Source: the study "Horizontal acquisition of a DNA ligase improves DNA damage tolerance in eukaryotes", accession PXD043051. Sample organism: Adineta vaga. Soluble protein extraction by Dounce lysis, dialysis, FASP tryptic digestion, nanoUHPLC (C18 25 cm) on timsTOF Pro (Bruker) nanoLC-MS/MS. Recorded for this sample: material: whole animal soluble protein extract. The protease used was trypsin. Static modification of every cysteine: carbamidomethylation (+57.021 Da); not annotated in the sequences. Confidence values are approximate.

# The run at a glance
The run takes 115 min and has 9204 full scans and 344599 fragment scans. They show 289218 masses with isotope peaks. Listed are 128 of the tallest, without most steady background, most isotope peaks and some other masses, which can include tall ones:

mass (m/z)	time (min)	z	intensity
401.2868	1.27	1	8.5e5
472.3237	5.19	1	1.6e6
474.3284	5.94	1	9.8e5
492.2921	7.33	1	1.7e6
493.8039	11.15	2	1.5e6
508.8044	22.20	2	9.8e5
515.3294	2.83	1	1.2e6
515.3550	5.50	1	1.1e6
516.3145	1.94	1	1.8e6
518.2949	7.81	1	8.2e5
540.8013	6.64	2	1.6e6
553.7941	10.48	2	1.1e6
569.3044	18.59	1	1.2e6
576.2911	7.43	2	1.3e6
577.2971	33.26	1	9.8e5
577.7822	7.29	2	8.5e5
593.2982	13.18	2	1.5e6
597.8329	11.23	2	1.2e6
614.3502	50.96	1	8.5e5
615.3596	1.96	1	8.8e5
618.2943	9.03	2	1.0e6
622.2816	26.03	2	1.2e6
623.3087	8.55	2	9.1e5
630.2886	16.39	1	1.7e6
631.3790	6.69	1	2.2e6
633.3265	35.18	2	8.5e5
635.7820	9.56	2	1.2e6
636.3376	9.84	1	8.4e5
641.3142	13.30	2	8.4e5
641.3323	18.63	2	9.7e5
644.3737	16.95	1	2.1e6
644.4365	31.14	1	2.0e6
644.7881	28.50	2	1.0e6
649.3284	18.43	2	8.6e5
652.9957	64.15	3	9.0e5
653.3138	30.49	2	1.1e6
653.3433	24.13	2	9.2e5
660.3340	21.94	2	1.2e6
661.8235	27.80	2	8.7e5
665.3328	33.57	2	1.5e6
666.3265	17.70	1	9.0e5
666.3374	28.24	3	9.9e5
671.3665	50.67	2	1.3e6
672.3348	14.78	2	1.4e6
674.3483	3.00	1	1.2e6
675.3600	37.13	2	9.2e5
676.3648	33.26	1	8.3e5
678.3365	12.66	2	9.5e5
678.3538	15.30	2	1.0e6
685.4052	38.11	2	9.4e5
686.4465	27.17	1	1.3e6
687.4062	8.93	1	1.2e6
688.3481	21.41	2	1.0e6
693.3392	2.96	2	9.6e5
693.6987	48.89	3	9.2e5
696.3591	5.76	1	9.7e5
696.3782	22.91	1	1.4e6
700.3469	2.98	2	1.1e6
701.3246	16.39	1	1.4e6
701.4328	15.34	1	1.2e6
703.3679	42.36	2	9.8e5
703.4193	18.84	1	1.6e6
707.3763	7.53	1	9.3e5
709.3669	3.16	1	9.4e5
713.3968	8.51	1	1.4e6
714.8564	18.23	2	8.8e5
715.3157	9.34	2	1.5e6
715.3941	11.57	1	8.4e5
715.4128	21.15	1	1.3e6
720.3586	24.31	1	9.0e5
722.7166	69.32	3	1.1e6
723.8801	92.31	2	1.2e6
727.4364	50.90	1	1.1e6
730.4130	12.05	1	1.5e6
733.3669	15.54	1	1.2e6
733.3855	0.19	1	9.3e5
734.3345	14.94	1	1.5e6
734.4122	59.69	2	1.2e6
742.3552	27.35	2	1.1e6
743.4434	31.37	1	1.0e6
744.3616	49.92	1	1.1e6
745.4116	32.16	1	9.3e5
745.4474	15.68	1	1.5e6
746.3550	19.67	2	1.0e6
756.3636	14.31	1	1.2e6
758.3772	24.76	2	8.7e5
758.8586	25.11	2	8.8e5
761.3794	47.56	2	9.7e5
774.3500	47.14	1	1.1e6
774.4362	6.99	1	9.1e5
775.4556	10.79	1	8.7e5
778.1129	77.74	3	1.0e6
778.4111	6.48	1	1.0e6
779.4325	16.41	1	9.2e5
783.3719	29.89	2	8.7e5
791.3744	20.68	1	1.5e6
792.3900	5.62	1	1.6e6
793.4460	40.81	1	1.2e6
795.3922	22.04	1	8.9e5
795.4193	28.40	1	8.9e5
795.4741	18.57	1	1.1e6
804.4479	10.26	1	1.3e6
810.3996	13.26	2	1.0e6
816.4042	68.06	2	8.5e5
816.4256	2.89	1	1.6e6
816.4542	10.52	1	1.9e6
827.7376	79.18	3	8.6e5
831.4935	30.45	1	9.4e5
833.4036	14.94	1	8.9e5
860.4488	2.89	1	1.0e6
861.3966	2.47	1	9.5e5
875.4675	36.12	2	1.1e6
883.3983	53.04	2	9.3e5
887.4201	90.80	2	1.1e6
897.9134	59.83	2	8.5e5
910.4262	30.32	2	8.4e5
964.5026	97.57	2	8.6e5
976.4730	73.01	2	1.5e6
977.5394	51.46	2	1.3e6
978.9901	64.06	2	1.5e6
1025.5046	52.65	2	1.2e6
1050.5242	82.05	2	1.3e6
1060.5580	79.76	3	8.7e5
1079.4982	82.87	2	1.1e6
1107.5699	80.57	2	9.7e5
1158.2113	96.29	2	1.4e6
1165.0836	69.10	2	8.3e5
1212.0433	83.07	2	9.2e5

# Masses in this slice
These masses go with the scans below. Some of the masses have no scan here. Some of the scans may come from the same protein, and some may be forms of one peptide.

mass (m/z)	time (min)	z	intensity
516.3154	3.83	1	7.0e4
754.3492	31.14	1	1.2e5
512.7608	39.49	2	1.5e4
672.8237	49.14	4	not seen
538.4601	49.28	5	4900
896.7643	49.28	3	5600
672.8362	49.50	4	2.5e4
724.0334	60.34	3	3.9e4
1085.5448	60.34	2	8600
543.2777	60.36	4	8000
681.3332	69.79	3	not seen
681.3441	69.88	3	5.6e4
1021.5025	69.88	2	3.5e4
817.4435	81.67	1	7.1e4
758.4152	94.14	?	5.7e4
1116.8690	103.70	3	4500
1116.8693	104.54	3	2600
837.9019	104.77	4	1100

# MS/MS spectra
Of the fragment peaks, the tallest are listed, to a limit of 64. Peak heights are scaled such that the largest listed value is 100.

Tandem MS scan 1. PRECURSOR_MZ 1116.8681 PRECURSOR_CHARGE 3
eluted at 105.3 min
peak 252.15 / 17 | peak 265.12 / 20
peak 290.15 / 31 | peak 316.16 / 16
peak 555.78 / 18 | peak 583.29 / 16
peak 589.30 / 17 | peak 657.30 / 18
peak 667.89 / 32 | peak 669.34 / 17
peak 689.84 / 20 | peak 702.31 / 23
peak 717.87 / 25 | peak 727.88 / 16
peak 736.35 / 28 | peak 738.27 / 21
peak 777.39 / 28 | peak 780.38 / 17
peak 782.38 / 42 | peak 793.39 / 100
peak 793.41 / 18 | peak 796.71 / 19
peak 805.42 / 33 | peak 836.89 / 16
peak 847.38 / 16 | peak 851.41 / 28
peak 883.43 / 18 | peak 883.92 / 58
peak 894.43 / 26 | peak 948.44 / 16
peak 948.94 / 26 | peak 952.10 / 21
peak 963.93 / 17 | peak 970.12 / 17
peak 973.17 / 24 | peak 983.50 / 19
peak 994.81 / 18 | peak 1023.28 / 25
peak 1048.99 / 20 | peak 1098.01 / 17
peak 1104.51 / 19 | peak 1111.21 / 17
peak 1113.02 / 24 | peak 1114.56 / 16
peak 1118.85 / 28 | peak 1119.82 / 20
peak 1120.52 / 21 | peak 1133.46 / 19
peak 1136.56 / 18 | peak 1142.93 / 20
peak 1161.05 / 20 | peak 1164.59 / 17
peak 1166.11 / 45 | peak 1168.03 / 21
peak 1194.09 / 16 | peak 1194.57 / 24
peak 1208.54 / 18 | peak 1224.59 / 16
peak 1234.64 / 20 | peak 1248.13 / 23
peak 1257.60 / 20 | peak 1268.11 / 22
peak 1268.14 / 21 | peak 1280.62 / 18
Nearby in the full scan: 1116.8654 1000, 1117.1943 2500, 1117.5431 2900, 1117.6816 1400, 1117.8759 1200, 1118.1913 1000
Best hit: LLHLHDAFEEEVEMAMVTEFIAGGELFDR (60%)
Source protein: non-specific serine/threonine protein kinase (EDS130_LOCUS7710, A0A813X2V2, Adineta ricciae), if the peptide is right
Ion assignments: 290.15 y2, 736.35 y6, 793.39 y7, 847.38 b14++, 948.44 b16++, 948.94 b16++ isotope, 1111.21 precursor-NH3+++, 1113.02 b19++

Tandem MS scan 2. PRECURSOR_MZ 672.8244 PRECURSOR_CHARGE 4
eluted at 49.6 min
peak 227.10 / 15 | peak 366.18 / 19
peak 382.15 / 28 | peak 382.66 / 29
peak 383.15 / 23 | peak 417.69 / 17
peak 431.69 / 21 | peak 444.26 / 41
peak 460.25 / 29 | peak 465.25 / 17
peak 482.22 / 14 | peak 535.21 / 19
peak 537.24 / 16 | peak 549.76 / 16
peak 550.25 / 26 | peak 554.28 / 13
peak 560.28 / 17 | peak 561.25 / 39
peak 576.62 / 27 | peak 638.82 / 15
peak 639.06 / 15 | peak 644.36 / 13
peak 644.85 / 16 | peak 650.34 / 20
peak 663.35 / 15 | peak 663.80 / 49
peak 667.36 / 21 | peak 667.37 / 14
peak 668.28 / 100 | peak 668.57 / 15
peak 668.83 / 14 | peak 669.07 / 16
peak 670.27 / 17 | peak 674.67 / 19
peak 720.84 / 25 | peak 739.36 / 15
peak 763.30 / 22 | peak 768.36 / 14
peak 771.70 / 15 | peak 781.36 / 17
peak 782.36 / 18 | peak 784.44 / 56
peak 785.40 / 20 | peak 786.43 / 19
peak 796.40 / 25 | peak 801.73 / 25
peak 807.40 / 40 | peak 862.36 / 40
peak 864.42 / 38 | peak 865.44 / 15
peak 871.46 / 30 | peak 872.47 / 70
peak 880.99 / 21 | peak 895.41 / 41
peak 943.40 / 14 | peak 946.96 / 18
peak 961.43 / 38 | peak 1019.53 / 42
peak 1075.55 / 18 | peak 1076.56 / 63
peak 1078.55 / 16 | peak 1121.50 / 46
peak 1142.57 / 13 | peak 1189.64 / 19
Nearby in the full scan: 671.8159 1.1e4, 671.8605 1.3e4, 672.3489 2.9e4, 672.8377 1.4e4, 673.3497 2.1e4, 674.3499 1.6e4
Best hit: HMHENNVVHLDLKPENIMCETK (99%)
Source protein: non-specific serine/threonine protein kinase (EDS130_LOCUS7710, A0A813X2V2, Adineta ricciae)
Ion assignments: 366.18 int(HLD), 382.15 b6++, 431.69 b7++, 465.25 int(VHLD), 535.21 b4, 537.24 y4, 549.76 b9++, 561.25 y9++, 576.62 y14+++, 663.80 b11++, 668.28 y5, 668.57 precursor-NH3++++, 739.36 y12++, 763.30 b6, 781.36 y6, 807.40 y20+++, 862.36 b7, 864.42 y14++, 895.41 y7, 961.43 b8, 1121.50 y9

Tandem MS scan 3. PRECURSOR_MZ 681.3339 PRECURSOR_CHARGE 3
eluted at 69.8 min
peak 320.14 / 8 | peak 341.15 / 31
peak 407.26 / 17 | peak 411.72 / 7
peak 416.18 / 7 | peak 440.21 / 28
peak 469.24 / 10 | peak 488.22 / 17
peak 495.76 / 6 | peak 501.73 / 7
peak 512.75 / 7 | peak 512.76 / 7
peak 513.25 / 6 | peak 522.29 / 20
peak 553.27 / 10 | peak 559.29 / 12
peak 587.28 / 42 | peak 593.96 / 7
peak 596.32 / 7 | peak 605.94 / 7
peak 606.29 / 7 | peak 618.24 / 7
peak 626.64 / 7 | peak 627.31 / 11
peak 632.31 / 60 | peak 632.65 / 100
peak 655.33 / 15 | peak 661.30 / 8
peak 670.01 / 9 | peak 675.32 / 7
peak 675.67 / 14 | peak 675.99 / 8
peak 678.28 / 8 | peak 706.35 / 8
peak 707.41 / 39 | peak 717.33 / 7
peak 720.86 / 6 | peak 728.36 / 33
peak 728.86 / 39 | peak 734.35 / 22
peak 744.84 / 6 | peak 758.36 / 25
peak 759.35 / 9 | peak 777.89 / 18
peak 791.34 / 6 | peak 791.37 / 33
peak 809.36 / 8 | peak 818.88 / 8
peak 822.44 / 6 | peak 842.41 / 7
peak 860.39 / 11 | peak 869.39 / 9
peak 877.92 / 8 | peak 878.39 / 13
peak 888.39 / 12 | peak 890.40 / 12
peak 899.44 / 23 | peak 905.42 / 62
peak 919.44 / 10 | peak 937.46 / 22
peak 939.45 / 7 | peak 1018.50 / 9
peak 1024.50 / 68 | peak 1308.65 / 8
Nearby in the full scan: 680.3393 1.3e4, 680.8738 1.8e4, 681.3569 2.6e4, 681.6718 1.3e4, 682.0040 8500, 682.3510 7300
Best hit: FPNEVFGNISDDGKDFIK (90%); else PFNEVFGNISDDGKDFIK (5%)
Source protein: non-specific serine/threonine protein kinase (EDS130_LOCUS7710, A0A813X2V2, Adineta ricciae)
Ion assignments (top candidate): 341.15 int(PNE), 407.26 y3, 411.72 y7++, 416.18 int(DDGK), 440.21 int(PNEV), 469.24 y8++, 488.22 b4, 512.75 y9++, 522.29 y4, 559.29 a5, 587.28 b5, 632.31 y17+++, 632.65 y17+++ isotope, 675.32 precursor-H2O+++, 675.67 precursor-NH3+++, 706.35 a6, 707.41 y6, 717.33 b6-NH3, 728.36 y13++, 728.86 y13++ isotope, 734.35 b6, 777.89 y14++, 791.37 b7, 809.36 b15-H2O++, 822.44 y7, 842.41 y15++, 888.39 b8-NH3, 899.44 y16++, 905.42 b8, 919.44 y8-H2O, 937.46 y8, 939.45 b17-H2O++, 1018.50 b9, 1024.50 y9, 1308.65 y12

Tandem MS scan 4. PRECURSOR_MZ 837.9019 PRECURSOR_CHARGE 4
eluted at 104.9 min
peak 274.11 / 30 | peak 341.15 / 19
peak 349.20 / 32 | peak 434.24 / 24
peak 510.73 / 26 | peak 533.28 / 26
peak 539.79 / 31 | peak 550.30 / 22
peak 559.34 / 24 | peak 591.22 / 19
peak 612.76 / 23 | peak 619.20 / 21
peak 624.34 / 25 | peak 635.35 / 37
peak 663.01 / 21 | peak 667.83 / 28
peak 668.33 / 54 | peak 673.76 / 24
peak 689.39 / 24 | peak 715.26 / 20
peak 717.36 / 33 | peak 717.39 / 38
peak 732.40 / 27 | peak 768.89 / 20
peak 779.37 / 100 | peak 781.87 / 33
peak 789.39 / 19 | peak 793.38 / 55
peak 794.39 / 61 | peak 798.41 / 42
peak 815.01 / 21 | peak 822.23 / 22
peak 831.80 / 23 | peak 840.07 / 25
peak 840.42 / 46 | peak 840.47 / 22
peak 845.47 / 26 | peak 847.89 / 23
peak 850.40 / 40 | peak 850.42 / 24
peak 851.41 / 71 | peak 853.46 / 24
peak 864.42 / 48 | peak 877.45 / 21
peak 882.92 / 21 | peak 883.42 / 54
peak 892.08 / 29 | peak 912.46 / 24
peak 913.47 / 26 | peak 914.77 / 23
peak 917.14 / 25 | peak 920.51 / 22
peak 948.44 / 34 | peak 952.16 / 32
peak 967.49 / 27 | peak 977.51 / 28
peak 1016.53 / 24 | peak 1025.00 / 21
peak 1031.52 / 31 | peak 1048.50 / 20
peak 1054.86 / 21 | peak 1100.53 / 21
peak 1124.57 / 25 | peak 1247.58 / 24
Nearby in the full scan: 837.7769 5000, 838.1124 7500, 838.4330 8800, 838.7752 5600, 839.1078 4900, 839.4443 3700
Best hit: LLHLHDAFEEEVEMAMVTEFIAGGELFDR (90%)
Source protein: non-specific serine/threonine protein kinase (EDS130_LOCUS7710, A0A813X2V2, Adineta ricciae)
Ion assignments: 533.28 y4-NH3, 550.30 y4, 667.83 b11++, 717.36 b12++, 781.87 b13++, 793.38 y7, 864.42 y8, 882.92 b15++, 948.44 b16++, 977.51 y9, 1048.50 b18++, 1124.57 y10

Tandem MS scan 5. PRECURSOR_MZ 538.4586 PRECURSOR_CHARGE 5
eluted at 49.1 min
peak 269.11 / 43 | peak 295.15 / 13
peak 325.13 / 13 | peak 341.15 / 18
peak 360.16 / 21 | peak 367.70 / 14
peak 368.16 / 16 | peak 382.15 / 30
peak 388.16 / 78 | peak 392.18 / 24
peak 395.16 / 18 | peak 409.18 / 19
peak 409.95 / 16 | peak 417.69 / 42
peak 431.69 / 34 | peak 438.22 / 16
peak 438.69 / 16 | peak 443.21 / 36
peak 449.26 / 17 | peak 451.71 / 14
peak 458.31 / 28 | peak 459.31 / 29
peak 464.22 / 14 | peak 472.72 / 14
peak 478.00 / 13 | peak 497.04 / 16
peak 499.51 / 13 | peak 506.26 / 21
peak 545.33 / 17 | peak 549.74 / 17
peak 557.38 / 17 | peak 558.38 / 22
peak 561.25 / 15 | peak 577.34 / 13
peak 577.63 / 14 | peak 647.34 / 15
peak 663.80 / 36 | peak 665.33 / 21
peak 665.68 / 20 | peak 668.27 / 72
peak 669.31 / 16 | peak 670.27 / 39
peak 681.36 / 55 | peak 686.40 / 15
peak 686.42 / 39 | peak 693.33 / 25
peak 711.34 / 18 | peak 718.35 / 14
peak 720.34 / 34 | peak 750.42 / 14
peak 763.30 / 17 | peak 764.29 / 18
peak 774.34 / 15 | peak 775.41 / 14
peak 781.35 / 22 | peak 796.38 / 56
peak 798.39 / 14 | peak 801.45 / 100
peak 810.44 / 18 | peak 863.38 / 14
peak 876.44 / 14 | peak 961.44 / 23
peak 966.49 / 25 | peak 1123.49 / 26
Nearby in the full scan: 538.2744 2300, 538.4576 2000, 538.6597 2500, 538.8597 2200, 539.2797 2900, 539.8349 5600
Same neutral mass as scan 2, at another charge and at about the same time. The peaks in common include that scan's b6, b6++, b7++, b8, b11++, y5, y6 and y9++.
Best hit: HMHENNVVHLDLKPENIMCETK (99%)
Source protein: non-specific serine/threonine protein kinase (EDS130_LOCUS7710, A0A813X2V2, Adineta ricciae)
Ion assignments: 269.11 b2, 325.13 b5++, 341.15 int(PEN), 382.15 b6++, 388.16 b3-H2O, 431.69 b7++, 549.74 b9++, 561.25 y9++, 663.80 b11++, 668.27 y5, 711.34 b12-H2O++, 720.34 b12++, 763.30 b6, 781.35 y6, 961.44 b8

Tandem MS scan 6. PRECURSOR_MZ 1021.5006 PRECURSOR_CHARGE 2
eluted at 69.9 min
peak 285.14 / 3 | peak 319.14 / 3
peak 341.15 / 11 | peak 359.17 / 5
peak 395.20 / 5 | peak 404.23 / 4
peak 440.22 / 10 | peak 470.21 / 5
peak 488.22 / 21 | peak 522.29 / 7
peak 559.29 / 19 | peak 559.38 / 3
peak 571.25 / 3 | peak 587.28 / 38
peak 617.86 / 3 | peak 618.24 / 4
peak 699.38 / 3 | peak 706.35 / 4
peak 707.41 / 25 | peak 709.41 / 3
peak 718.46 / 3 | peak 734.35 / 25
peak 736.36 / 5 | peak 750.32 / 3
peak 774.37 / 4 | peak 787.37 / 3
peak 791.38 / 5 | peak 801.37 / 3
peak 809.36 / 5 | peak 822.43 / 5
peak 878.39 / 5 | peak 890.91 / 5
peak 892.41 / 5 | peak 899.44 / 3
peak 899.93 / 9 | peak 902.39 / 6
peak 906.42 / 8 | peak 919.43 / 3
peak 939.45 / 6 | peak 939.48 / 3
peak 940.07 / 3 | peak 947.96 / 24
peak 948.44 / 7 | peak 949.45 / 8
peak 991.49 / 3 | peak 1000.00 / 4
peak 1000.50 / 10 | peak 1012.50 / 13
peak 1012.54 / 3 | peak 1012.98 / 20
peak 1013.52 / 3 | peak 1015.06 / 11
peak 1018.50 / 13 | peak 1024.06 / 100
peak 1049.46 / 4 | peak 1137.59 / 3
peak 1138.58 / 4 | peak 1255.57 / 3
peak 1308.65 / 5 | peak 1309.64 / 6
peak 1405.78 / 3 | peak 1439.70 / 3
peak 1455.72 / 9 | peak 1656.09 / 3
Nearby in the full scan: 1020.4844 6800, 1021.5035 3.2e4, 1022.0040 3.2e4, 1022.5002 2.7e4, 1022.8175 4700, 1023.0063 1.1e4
The same neutral mass as scan 3, in a different charge state and at about the same time. Recurring here: that scan's b6, b7, b9, y4, y6, y7, y12 and y16++.
Best hit: FPNEVFGNISDDGKDFIK (99%)
Source protein: non-specific serine/threonine protein kinase (EDS130_LOCUS7710, A0A813X2V2, Adineta ricciae)
Ion assignments: 341.15 int(PNE), 359.17 b3, 440.22 int(PNEV), 470.21 b4-H2O, 488.22 b4, 522.29 y4, 559.29 a5, 587.28 b5, 706.35 a6, 707.41 y6, 734.35 b6, 791.38 b7, 809.36 b15-H2O++, 822.43 y7, 890.91 y16-NH3++, 899.44 y16++, 939.45 b17-H2O++, 947.96 y17++, 948.44 b17++, 1000.50 b9-H2O, 1012.50 precursor-H2O++, 1012.98 precursor-NH3++, 1018.50 b9, 1137.59 y10, 1138.58 y10 isotope, 1308.65 y12, 1309.64 y12 isotope, 1455.72 y13

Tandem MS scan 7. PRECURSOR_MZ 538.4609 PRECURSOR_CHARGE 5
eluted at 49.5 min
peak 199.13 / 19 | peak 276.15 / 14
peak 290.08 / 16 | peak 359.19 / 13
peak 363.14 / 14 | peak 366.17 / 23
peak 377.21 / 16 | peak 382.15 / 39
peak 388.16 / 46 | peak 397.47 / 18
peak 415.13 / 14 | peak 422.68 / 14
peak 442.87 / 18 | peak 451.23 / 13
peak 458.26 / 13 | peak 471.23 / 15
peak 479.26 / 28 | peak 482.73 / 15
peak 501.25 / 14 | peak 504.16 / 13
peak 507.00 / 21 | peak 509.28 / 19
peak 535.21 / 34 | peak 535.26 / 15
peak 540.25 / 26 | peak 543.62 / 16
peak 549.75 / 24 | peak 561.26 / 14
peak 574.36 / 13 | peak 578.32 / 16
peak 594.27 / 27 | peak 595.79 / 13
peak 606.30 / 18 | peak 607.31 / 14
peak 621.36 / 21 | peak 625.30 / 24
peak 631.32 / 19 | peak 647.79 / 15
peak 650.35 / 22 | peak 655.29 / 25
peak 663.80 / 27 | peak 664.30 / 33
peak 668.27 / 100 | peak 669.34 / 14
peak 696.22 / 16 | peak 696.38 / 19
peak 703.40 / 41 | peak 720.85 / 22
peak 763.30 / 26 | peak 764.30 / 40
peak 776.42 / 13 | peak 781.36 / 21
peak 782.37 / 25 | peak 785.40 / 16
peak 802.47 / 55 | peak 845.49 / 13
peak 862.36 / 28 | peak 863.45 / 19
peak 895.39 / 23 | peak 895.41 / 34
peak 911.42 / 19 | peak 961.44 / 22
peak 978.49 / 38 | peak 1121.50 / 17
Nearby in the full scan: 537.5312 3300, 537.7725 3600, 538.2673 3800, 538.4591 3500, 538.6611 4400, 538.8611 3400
Same neutral mass as scan 2, in a different charge state and at about the same time. The peaks in common include scan 2's b8, b9++, b11++, y5, y6, y7, y9 and y9++.
Best hit: HMHENNVVHLDLKPENIMCETK (99%)
Source protein: non-specific serine/threonine protein kinase (EDS130_LOCUS7710, A0A813X2V2, Adineta ricciae)
Ion assignments: 359.19 y3-H2O, 377.21 y3, 382.15 b6++, 388.16 b3-H2O, 422.68 b7-H2O++, 442.87 b11+++, 479.26 int(HLDL), 535.21 b4, 549.75 b9++, 561.26 y9++, 606.30 b10++, 625.30 y10++, 655.29 b11-NH3++, 663.80 b11++, 664.30 b11++ isotope, 668.27 y5, 763.30 b6, 781.36 y6, 862.36 b7, 895.41 y7, 961.44 b8, 1121.50 y9

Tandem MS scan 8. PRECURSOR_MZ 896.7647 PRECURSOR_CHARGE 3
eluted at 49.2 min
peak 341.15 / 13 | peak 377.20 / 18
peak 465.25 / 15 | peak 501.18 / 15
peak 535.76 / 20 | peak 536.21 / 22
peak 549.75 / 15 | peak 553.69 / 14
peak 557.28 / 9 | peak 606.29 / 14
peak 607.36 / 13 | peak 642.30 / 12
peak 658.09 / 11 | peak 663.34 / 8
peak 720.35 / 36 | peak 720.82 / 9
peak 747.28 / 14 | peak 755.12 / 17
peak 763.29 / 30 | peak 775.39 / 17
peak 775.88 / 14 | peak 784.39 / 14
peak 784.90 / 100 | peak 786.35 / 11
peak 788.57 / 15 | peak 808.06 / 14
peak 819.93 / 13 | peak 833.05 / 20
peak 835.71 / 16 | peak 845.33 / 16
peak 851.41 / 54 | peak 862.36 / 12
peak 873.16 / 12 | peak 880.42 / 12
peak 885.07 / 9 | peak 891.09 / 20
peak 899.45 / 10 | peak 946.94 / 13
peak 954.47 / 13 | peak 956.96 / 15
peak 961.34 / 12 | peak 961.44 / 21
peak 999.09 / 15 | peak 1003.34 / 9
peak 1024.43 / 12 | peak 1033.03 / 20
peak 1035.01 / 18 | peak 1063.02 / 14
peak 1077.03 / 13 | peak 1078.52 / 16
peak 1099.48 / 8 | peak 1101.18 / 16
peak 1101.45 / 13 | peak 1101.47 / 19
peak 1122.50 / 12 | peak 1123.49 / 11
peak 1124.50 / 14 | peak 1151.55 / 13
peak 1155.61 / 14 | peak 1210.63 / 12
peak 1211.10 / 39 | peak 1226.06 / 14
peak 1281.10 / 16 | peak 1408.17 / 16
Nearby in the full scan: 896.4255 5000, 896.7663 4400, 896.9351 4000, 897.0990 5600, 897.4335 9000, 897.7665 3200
The same neutral mass as scan 2, at another charge and at about the same time. The peaks in common include that scan's b6, b7, b8 and b9++.
Best hit: HMHENNVVHLDLKPENIMCETK (90%)
Source protein: non-specific serine/threonine protein kinase (EDS130_LOCUS7710, A0A813X2V2, Adineta ricciae)
Ion assignments: 377.20 y3, 549.75 b9++, 606.29 b10++, 720.35 b12++, 763.29 b6, 775.39 b13-H2O++, 775.88 b13-NH3++, 784.39 b13++, 845.33 b7-NH3, 862.36 b7, 891.09 precursor-NH3+++, 954.47 b16++, 961.44 b8, 1024.43 y8

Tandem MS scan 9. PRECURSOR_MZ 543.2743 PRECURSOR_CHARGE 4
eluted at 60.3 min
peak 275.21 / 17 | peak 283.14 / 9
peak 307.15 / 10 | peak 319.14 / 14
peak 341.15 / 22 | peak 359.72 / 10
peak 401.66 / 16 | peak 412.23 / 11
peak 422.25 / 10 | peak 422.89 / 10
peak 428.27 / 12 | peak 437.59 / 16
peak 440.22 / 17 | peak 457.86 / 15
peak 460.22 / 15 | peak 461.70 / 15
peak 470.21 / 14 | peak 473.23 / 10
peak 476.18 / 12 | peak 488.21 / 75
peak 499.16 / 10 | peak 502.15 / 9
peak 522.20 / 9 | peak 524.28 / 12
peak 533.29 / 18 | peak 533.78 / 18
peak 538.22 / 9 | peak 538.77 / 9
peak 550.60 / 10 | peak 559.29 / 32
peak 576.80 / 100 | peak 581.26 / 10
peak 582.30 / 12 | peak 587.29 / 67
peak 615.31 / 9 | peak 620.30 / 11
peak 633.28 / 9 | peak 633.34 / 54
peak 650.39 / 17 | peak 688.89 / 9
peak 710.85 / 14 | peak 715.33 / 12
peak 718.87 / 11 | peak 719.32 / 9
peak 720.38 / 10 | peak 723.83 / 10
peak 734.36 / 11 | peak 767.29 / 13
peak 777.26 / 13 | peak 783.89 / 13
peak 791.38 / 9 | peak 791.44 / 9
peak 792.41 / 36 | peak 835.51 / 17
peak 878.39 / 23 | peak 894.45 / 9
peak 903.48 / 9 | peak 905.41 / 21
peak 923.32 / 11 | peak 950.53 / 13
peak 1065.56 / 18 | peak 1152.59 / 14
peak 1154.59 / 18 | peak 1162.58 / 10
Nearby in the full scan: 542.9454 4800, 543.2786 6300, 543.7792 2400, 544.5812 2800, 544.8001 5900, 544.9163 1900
Against scan 6, the neutral mass is about 128.08 Da heavier. Recurring here: scan 6's b4, b5, b6 and b7. Moved by the same mass: scan 6's y6 to 835.51 (y7 here), y7 to 950.53 (y8 here).
Best hit: FPNEVFGNISDDGKDFIKK (99%)
Source protein: non-specific serine/threonine protein kinase (EDS130_LOCUS7710, A0A813X2V2, Adineta ricciae)
Ion assignments: 275.21 y2, 319.14 int(FGN), 440.22 int(PNEV), 460.22 a4, 470.21 b4-H2O, 488.21 b4, 524.28 y9-H2O++, 533.29 y9++, 533.78 y9++ isotope, 538.77 precursor-H2O++++, 559.29 a5, 576.80 y10++, 587.29 b5, 633.34 y11++, 650.39 y5, 718.87 y13++, 734.36 b6, 783.89 y14-NH3++, 791.38 b7, 792.41 y14++, 835.51 y7, 905.41 b8, 950.53 y8, 1065.56 y9, 1152.59 y10

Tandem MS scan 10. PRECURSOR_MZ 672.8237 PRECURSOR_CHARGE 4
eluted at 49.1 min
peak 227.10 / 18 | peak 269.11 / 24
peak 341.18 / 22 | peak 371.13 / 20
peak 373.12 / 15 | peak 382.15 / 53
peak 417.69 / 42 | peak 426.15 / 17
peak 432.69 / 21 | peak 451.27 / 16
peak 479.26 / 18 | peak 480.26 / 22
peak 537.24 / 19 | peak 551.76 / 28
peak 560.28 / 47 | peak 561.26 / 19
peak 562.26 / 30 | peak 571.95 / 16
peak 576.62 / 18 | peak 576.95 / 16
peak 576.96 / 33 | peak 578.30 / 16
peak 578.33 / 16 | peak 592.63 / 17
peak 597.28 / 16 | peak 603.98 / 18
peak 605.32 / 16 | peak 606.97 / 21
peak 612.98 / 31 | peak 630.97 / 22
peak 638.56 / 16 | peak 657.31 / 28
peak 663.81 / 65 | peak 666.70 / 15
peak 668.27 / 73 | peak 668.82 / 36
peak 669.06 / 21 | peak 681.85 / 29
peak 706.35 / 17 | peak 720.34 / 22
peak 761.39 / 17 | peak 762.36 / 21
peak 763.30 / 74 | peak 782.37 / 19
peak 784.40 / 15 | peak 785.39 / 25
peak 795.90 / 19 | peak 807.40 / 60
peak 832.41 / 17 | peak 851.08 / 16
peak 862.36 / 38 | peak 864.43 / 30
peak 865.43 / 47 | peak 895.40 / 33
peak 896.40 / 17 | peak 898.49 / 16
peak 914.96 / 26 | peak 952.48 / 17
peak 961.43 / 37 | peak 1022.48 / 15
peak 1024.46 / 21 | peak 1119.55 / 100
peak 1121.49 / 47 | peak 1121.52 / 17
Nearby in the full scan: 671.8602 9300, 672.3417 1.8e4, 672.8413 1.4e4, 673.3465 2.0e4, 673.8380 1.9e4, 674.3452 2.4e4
The same neutral mass as scan 7, in a different charge state and at about the same time. Shared peaks include that scan's b6++, b7, b8, b11++, y5, y7, y9 and y9++.
Best hit: HMHENNVVHLDLKPENIMCETK (99%)
Source protein: non-specific serine/threonine protein kinase (EDS130_LOCUS7710, A0A813X2V2, Adineta ricciae)
Ion assignments: 227.10 int(PE), 269.11 b2, 382.15 b6++, 479.26 int(HLDL), 537.24 y4, 561.26 y9++, 576.62 y14+++, 576.96 y14+++ isotope, 597.28 b10-H2O++, 638.56 y21++++, 663.81 b11++, 668.27 y5, 681.85 y11++, 720.34 b12++, 763.30 b6, 784.40 b13++, 795.90 y13++, 807.40 y20+++, 851.08 y21+++, 862.36 b7, 864.43 y14++, 895.40 y7, 961.43 b8, 1024.46 y8, 1121.49 y9

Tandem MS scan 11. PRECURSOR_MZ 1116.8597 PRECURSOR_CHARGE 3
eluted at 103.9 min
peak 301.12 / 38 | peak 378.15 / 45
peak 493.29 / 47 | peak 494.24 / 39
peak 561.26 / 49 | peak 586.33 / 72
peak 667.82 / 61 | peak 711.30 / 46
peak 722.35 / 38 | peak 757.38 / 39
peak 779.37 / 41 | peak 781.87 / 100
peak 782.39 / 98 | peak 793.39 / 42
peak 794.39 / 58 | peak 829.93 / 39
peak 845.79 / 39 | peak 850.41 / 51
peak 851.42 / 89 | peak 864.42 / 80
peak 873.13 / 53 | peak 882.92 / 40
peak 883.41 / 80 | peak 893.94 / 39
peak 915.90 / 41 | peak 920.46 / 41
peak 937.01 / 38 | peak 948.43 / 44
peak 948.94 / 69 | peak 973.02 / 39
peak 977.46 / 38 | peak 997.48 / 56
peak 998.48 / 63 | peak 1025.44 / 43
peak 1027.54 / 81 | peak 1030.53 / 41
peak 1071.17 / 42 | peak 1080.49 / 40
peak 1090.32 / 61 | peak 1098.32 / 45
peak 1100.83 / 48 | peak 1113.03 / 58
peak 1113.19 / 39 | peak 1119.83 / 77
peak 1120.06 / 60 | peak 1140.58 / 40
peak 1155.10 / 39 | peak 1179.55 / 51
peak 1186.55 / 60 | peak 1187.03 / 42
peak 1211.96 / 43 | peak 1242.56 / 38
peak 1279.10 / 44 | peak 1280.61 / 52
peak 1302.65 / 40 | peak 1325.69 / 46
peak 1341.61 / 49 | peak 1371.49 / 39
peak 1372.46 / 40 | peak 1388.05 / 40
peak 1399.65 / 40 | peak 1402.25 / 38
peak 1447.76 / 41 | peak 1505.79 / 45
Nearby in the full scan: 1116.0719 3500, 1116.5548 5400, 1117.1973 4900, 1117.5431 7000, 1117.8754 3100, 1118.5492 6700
The same neutral mass as scan 4, in a different charge state. Shared peaks include scan 4's b11++, b13++, b15++, b16++, y7 and y8.
Best hit: LLHLHDAFEEEVEMAMVTEFIAGGELFDR (90%)
Source protein: non-specific serine/threonine protein kinase (EDS130_LOCUS7710, A0A813X2V2, Adineta ricciae)
Ion assignments: 667.82 b11++, 781.87 b13++, 793.39 y7, 864.42 y8, 882.92 b15++, 893.94 y16++, 948.43 b16++, 948.94 b16++ isotope, 1113.03 b19++, 1186.55 b20++

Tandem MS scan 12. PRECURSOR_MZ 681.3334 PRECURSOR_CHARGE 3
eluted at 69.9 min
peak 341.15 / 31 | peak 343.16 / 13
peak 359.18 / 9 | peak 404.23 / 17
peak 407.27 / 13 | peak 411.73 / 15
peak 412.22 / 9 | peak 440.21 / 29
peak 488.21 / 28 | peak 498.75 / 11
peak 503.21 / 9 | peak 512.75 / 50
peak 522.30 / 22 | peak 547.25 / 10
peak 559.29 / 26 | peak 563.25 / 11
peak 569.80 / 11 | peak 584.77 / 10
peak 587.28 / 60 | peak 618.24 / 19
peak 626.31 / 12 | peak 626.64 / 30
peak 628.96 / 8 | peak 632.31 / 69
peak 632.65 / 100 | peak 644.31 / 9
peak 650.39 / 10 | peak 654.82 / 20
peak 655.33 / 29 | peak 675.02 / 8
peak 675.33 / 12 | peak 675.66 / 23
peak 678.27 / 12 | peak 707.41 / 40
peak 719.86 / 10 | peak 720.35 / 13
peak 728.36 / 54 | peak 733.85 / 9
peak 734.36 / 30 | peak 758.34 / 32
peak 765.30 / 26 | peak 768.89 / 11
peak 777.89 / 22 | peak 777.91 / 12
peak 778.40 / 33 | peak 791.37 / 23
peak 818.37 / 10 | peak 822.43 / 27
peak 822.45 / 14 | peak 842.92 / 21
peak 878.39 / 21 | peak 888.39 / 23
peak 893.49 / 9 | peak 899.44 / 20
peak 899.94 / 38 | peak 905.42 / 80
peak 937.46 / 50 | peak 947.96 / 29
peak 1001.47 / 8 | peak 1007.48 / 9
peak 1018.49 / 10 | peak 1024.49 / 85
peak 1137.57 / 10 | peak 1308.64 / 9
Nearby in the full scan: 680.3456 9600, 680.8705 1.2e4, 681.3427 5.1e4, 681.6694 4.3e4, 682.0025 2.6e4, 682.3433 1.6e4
The same precursor as scan 3 and at about the same time. The peaks in common include that scan's y8, y9, y9++, y12, y13++, y14++, y16++ and y17+++.
Best hit: FPNEVFGNISDDGKDFIK (99%)
Source protein: non-specific serine/threonine protein kinase (EDS130_LOCUS7710, A0A813X2V2, Adineta ricciae)
Ion assignments: 341.15 int(PNE), 343.16 int(NEV), 359.18 b3, 407.27 y3, 411.73 y7++, 440.21 int(PNEV), 488.21 b4, 512.75 y9++, 522.30 y4, 559.29 a5, 587.28 b5, 626.31 y11++, 632.31 y17+++, 632.65 y17+++ isotope, 644.31 int(PNEVFG), 650.39 y5, 654.82 y12++, 655.33 y12++ isotope, 675.33 precursor-H2O+++, 675.66 precursor-NH3+++, 707.41 y6, 728.36 y13++, 734.36 b6, 768.89 y14-H2O++, 777.89 y14++, 778.40 y14++ isotope, 791.37 b7, 818.37 b15++, 822.43 y7, 888.39 b8-NH3, 899.44 y16++, 899.94 y16++ isotope, 905.42 b8, 937.46 y8, 947.96 y17++, 1001.47 b9-NH3, 1007.48 y9-NH3, 1018.49 b9, 1024.49 y9, 1137.57 y10, 1308.64 y12

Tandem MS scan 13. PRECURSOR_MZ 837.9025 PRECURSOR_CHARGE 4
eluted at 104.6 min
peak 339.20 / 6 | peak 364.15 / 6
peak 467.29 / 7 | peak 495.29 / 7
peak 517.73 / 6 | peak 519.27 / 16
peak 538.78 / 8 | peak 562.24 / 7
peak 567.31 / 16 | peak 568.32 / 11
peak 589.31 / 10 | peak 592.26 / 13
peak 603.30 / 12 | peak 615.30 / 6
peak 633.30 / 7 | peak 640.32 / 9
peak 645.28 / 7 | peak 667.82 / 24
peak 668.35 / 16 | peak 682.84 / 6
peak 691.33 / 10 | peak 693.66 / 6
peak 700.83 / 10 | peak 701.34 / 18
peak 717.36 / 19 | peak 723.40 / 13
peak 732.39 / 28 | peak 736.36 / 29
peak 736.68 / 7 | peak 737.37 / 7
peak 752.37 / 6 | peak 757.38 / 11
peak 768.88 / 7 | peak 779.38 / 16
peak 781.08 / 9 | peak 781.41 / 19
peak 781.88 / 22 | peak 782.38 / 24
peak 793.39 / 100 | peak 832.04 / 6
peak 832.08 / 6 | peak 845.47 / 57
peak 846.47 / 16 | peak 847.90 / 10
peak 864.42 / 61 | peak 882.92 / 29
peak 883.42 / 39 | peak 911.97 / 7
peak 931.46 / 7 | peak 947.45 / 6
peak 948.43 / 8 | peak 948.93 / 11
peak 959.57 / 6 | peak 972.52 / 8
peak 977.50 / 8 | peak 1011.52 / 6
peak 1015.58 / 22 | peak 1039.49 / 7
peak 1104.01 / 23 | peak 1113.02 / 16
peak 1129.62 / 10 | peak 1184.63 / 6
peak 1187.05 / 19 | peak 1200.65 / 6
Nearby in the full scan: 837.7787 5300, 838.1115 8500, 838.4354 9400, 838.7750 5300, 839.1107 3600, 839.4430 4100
Same precursor as scan 4 and at about the same time. The peaks in common include scan 4's b11++, b12++, b13++, b15++, b16++, y7, y8 and y9.
Best hit: LLHLHDAFEEEVEMAMVTEFIAGGELFDR (90%)
Source protein: non-specific serine/threonine protein kinase (EDS130_LOCUS7710, A0A813X2V2, Adineta ricciae)
Ion assignments: 538.78 b9++, 603.30 b10++, 667.82 b11++, 717.36 b12++, 736.36 y6, 781.88 b13++, 782.38 b13++ isotope, 793.39 y7, 864.42 y8, 882.92 b15++, 883.42 b15++ isotope, 948.43 b16++, 948.93 b16++ isotope, 977.50 y9, 1039.49 b18-H2O++, 1104.01 b19-H2O++, 1113.02 b19++
Another precursor seems to contribute: GVPQIEVTFDIDANGILNVSAVDK, charge 3, m/z 838.77; its peaks: 495.29 b5, 723.40 b7, 732.39 y7, 845.47 y8, 1015.58 y10, 1129.62 y11, 1200.65 y12

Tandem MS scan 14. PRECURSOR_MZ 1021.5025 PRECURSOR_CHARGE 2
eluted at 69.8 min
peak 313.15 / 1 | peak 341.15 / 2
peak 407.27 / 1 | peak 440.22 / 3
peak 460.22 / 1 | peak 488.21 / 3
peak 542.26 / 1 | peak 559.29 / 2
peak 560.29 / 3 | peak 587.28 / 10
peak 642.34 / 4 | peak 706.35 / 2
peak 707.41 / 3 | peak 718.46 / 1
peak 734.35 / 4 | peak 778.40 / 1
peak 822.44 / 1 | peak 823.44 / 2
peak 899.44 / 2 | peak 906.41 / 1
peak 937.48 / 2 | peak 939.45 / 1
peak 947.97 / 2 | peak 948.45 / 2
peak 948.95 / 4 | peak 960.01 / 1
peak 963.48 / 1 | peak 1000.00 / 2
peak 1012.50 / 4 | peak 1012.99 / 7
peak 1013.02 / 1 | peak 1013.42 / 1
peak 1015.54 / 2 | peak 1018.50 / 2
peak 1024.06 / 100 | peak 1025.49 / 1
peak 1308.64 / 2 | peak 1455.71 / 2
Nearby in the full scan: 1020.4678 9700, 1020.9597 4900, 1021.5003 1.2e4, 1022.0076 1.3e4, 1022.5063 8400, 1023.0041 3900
Same precursor as scan 6 and at about the same time. Shared peaks include scan 6's b9, b17++, y6, y7, y12, y13, y16++ and y17++.
Best hit: FPNEVFGNISDDGKDFIK (99%)
Source protein: non-specific serine/threonine protein kinase (EDS130_LOCUS7710, A0A813X2V2, Adineta ricciae)
Ion assignments: 341.15 int(PNE), 407.27 y3, 440.22 int(PNEV), 488.21 b4, 559.29 a5, 560.29 y10-H2O++, 587.28 b5, 707.41 y6, 734.35 b6, 822.44 y7, 899.44 y16++, 937.48 y8, 939.45 b17-H2O++, 947.97 y17++, 948.45 b17++, 1012.50 precursor-H2O++, 1012.99 precursor-NH3++, 1018.50 b9, 1308.64 y12, 1455.71 y13

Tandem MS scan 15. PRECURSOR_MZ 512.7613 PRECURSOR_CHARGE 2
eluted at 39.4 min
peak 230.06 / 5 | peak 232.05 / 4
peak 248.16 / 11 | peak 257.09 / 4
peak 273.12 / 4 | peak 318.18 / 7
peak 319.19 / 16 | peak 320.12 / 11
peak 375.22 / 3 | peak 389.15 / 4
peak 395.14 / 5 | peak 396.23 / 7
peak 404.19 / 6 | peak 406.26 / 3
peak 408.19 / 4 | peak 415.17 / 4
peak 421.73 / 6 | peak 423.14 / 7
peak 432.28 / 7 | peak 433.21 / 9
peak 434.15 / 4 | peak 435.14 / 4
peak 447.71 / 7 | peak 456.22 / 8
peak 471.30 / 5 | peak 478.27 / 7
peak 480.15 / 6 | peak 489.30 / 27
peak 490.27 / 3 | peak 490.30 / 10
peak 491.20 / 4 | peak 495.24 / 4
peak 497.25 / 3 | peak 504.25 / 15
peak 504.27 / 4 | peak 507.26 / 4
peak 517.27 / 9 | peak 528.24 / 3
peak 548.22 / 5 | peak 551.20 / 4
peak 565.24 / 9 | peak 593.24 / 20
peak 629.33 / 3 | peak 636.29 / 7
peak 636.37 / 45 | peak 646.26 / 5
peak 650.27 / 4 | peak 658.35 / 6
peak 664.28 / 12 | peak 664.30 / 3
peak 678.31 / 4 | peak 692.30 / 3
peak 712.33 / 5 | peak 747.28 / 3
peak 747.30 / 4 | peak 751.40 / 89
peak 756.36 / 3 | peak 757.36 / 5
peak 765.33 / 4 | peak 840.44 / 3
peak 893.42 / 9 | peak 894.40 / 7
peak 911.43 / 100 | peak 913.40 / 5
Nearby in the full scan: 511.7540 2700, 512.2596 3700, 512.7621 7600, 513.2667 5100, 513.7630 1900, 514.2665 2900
Best hit: ICDFGLATK (99%)
Source protein: non-specific serine/threonine protein kinase (EDS130_LOCUS7710, A0A813X2V2, Adineta ricciae)
Ion assignments: 248.16 y2, 318.18 int(FGL), 319.19 y3, 320.12 int(DFG), 389.15 b3, 423.14 int(CDF), 432.28 y4, 433.21 int(DFGL), 447.71 y8-NH3++, 456.22 y8++, 471.30 y5-H2O, 480.15 int(CDFG), 489.30 y5, 504.25 precursor-NH3++, 565.24 a5, 593.24 b5, 636.37 y6, 751.40 y7, 893.42 y8-H2O, 894.40 y8-NH3, 911.43 y8

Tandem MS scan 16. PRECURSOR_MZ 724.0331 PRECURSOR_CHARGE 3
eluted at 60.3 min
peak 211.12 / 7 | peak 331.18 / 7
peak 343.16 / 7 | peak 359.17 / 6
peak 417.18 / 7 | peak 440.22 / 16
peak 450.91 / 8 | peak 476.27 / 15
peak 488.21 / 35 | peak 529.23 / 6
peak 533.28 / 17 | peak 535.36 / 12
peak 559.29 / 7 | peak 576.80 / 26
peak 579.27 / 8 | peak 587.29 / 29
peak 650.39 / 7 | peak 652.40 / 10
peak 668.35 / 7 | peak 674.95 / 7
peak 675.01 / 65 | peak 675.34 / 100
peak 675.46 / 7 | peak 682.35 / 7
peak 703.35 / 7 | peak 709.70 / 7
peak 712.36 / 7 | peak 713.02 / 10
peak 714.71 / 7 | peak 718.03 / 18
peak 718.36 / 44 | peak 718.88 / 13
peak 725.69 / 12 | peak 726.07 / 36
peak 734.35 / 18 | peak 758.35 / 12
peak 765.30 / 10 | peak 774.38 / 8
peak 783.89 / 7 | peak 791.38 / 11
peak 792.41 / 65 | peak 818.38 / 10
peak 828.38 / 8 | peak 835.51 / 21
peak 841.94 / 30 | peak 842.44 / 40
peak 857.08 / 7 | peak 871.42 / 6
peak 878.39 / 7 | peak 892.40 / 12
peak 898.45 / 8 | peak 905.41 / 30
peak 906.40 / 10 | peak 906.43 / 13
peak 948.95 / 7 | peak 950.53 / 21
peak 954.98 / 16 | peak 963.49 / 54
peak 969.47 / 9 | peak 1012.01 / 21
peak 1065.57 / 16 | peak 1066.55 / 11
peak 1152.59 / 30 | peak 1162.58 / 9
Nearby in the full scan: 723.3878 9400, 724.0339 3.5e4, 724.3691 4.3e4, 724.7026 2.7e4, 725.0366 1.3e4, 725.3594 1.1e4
Same neutral mass as scan 9, in a different charge state and at about the same time. The peaks in common include that scan's y7, y8, y9, y9++, y10, y10++, y13++ and y14++.
Best hit: FPNEVFGNISDDGKDFIKK (99%)
Source protein: non-specific serine/threonine protein kinase (EDS130_LOCUS7710, A0A813X2V2, Adineta ricciae)
Ion assignments: 331.18 a3, 343.16 int(NEV), 359.17 b3, 440.22 int(PNEV), 488.21 b4, 533.28 y9++, 535.36 y4, 576.80 y10++, 587.29 b5, 650.39 y5, 675.01 y18+++, 675.34 y18+++ isotope, 718.03 precursor-H2O+++, 718.36 precursor-NH3+++, 718.88 y13++, 734.35 b6, 783.89 y14-NH3++, 791.38 b7, 792.41 y14++, 818.38 b15++, 835.51 y7, 841.94 y15++, 842.44 y15++ isotope, 905.41 b8, 950.53 y8, 954.98 y17-NH3++, 963.49 y17++, 1012.01 y18++, 1065.57 y9, 1152.59 y10

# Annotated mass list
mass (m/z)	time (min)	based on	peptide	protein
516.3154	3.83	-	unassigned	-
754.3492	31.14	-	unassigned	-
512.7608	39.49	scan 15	ICDFGLATK	non-specific serine/threonine protein kinase (A0A813X2V2)
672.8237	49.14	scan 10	HMHENNVVHLDLKPENIMCETK	non-specific serine/threonine protein kinase (A0A813X2V2)
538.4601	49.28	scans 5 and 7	HMHENNVVHLDLKPENIMCETK	non-specific serine/threonine protein kinase (A0A813X2V2)
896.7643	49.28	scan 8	HMHENNVVHLDLKPENIMCETK	non-specific serine/threonine protein kinase (A0A813X2V2)
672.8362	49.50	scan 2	HMHENNVVHLDLKPENIMCETK	non-specific serine/threonine protein kinase (A0A813X2V2)
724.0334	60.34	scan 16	FPNEVFGNISDDGKDFIKK	non-specific serine/threonine protein kinase (A0A813X2V2)
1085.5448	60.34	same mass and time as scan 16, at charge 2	FPNEVFGNISDDGKDFIKK	non-specific serine/threonine protein kinase (A0A813X2V2)
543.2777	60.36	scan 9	FPNEVFGNISDDGKDFIKK	non-specific serine/threonine protein kinase (A0A813X2V2)
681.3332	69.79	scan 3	FPNEVFGNISDDGKDFIK	non-specific serine/threonine protein kinase (A0A813X2V2)
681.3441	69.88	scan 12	FPNEVFGNISDDGKDFIK	non-specific serine/threonine protein kinase (A0A813X2V2)
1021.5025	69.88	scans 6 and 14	FPNEVFGNISDDGKDFIK	non-specific serine/threonine protein kinase (A0A813X2V2)
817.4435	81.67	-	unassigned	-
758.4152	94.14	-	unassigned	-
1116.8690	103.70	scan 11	LLHLHDAFEEEVEMAMVTEFIAGGELFDR	non-specific serine/threonine protein kinase (A0A813X2V2)
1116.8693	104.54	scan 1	LLHLHDAFEEEVEMAMVTEFIAGGELFDR (uncertain)	non-specific serine/threonine protein kinase (A0A813X2V2), if the peptide is right
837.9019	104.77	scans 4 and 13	LLHLHDAFEEEVEMAMVTEFIAGGELFDR	non-specific serine/threonine protein kinase (A0A813X2V2)

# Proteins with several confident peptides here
- Scans 2, 3, 4, 5, 6, 7, 8, 9, 10, 11, 12, 13, 14, 15 and 16: 5 peptides of non-specific serine/threonine protein kinase (EDS130_LOCUS7710, A0A813X2V2, Adineta ricciae). These scans cover residues 3856-3884, 3910-3931, 3938-3946 and 4015-4033 of its 6378 residues. Scan 1 may belong here too.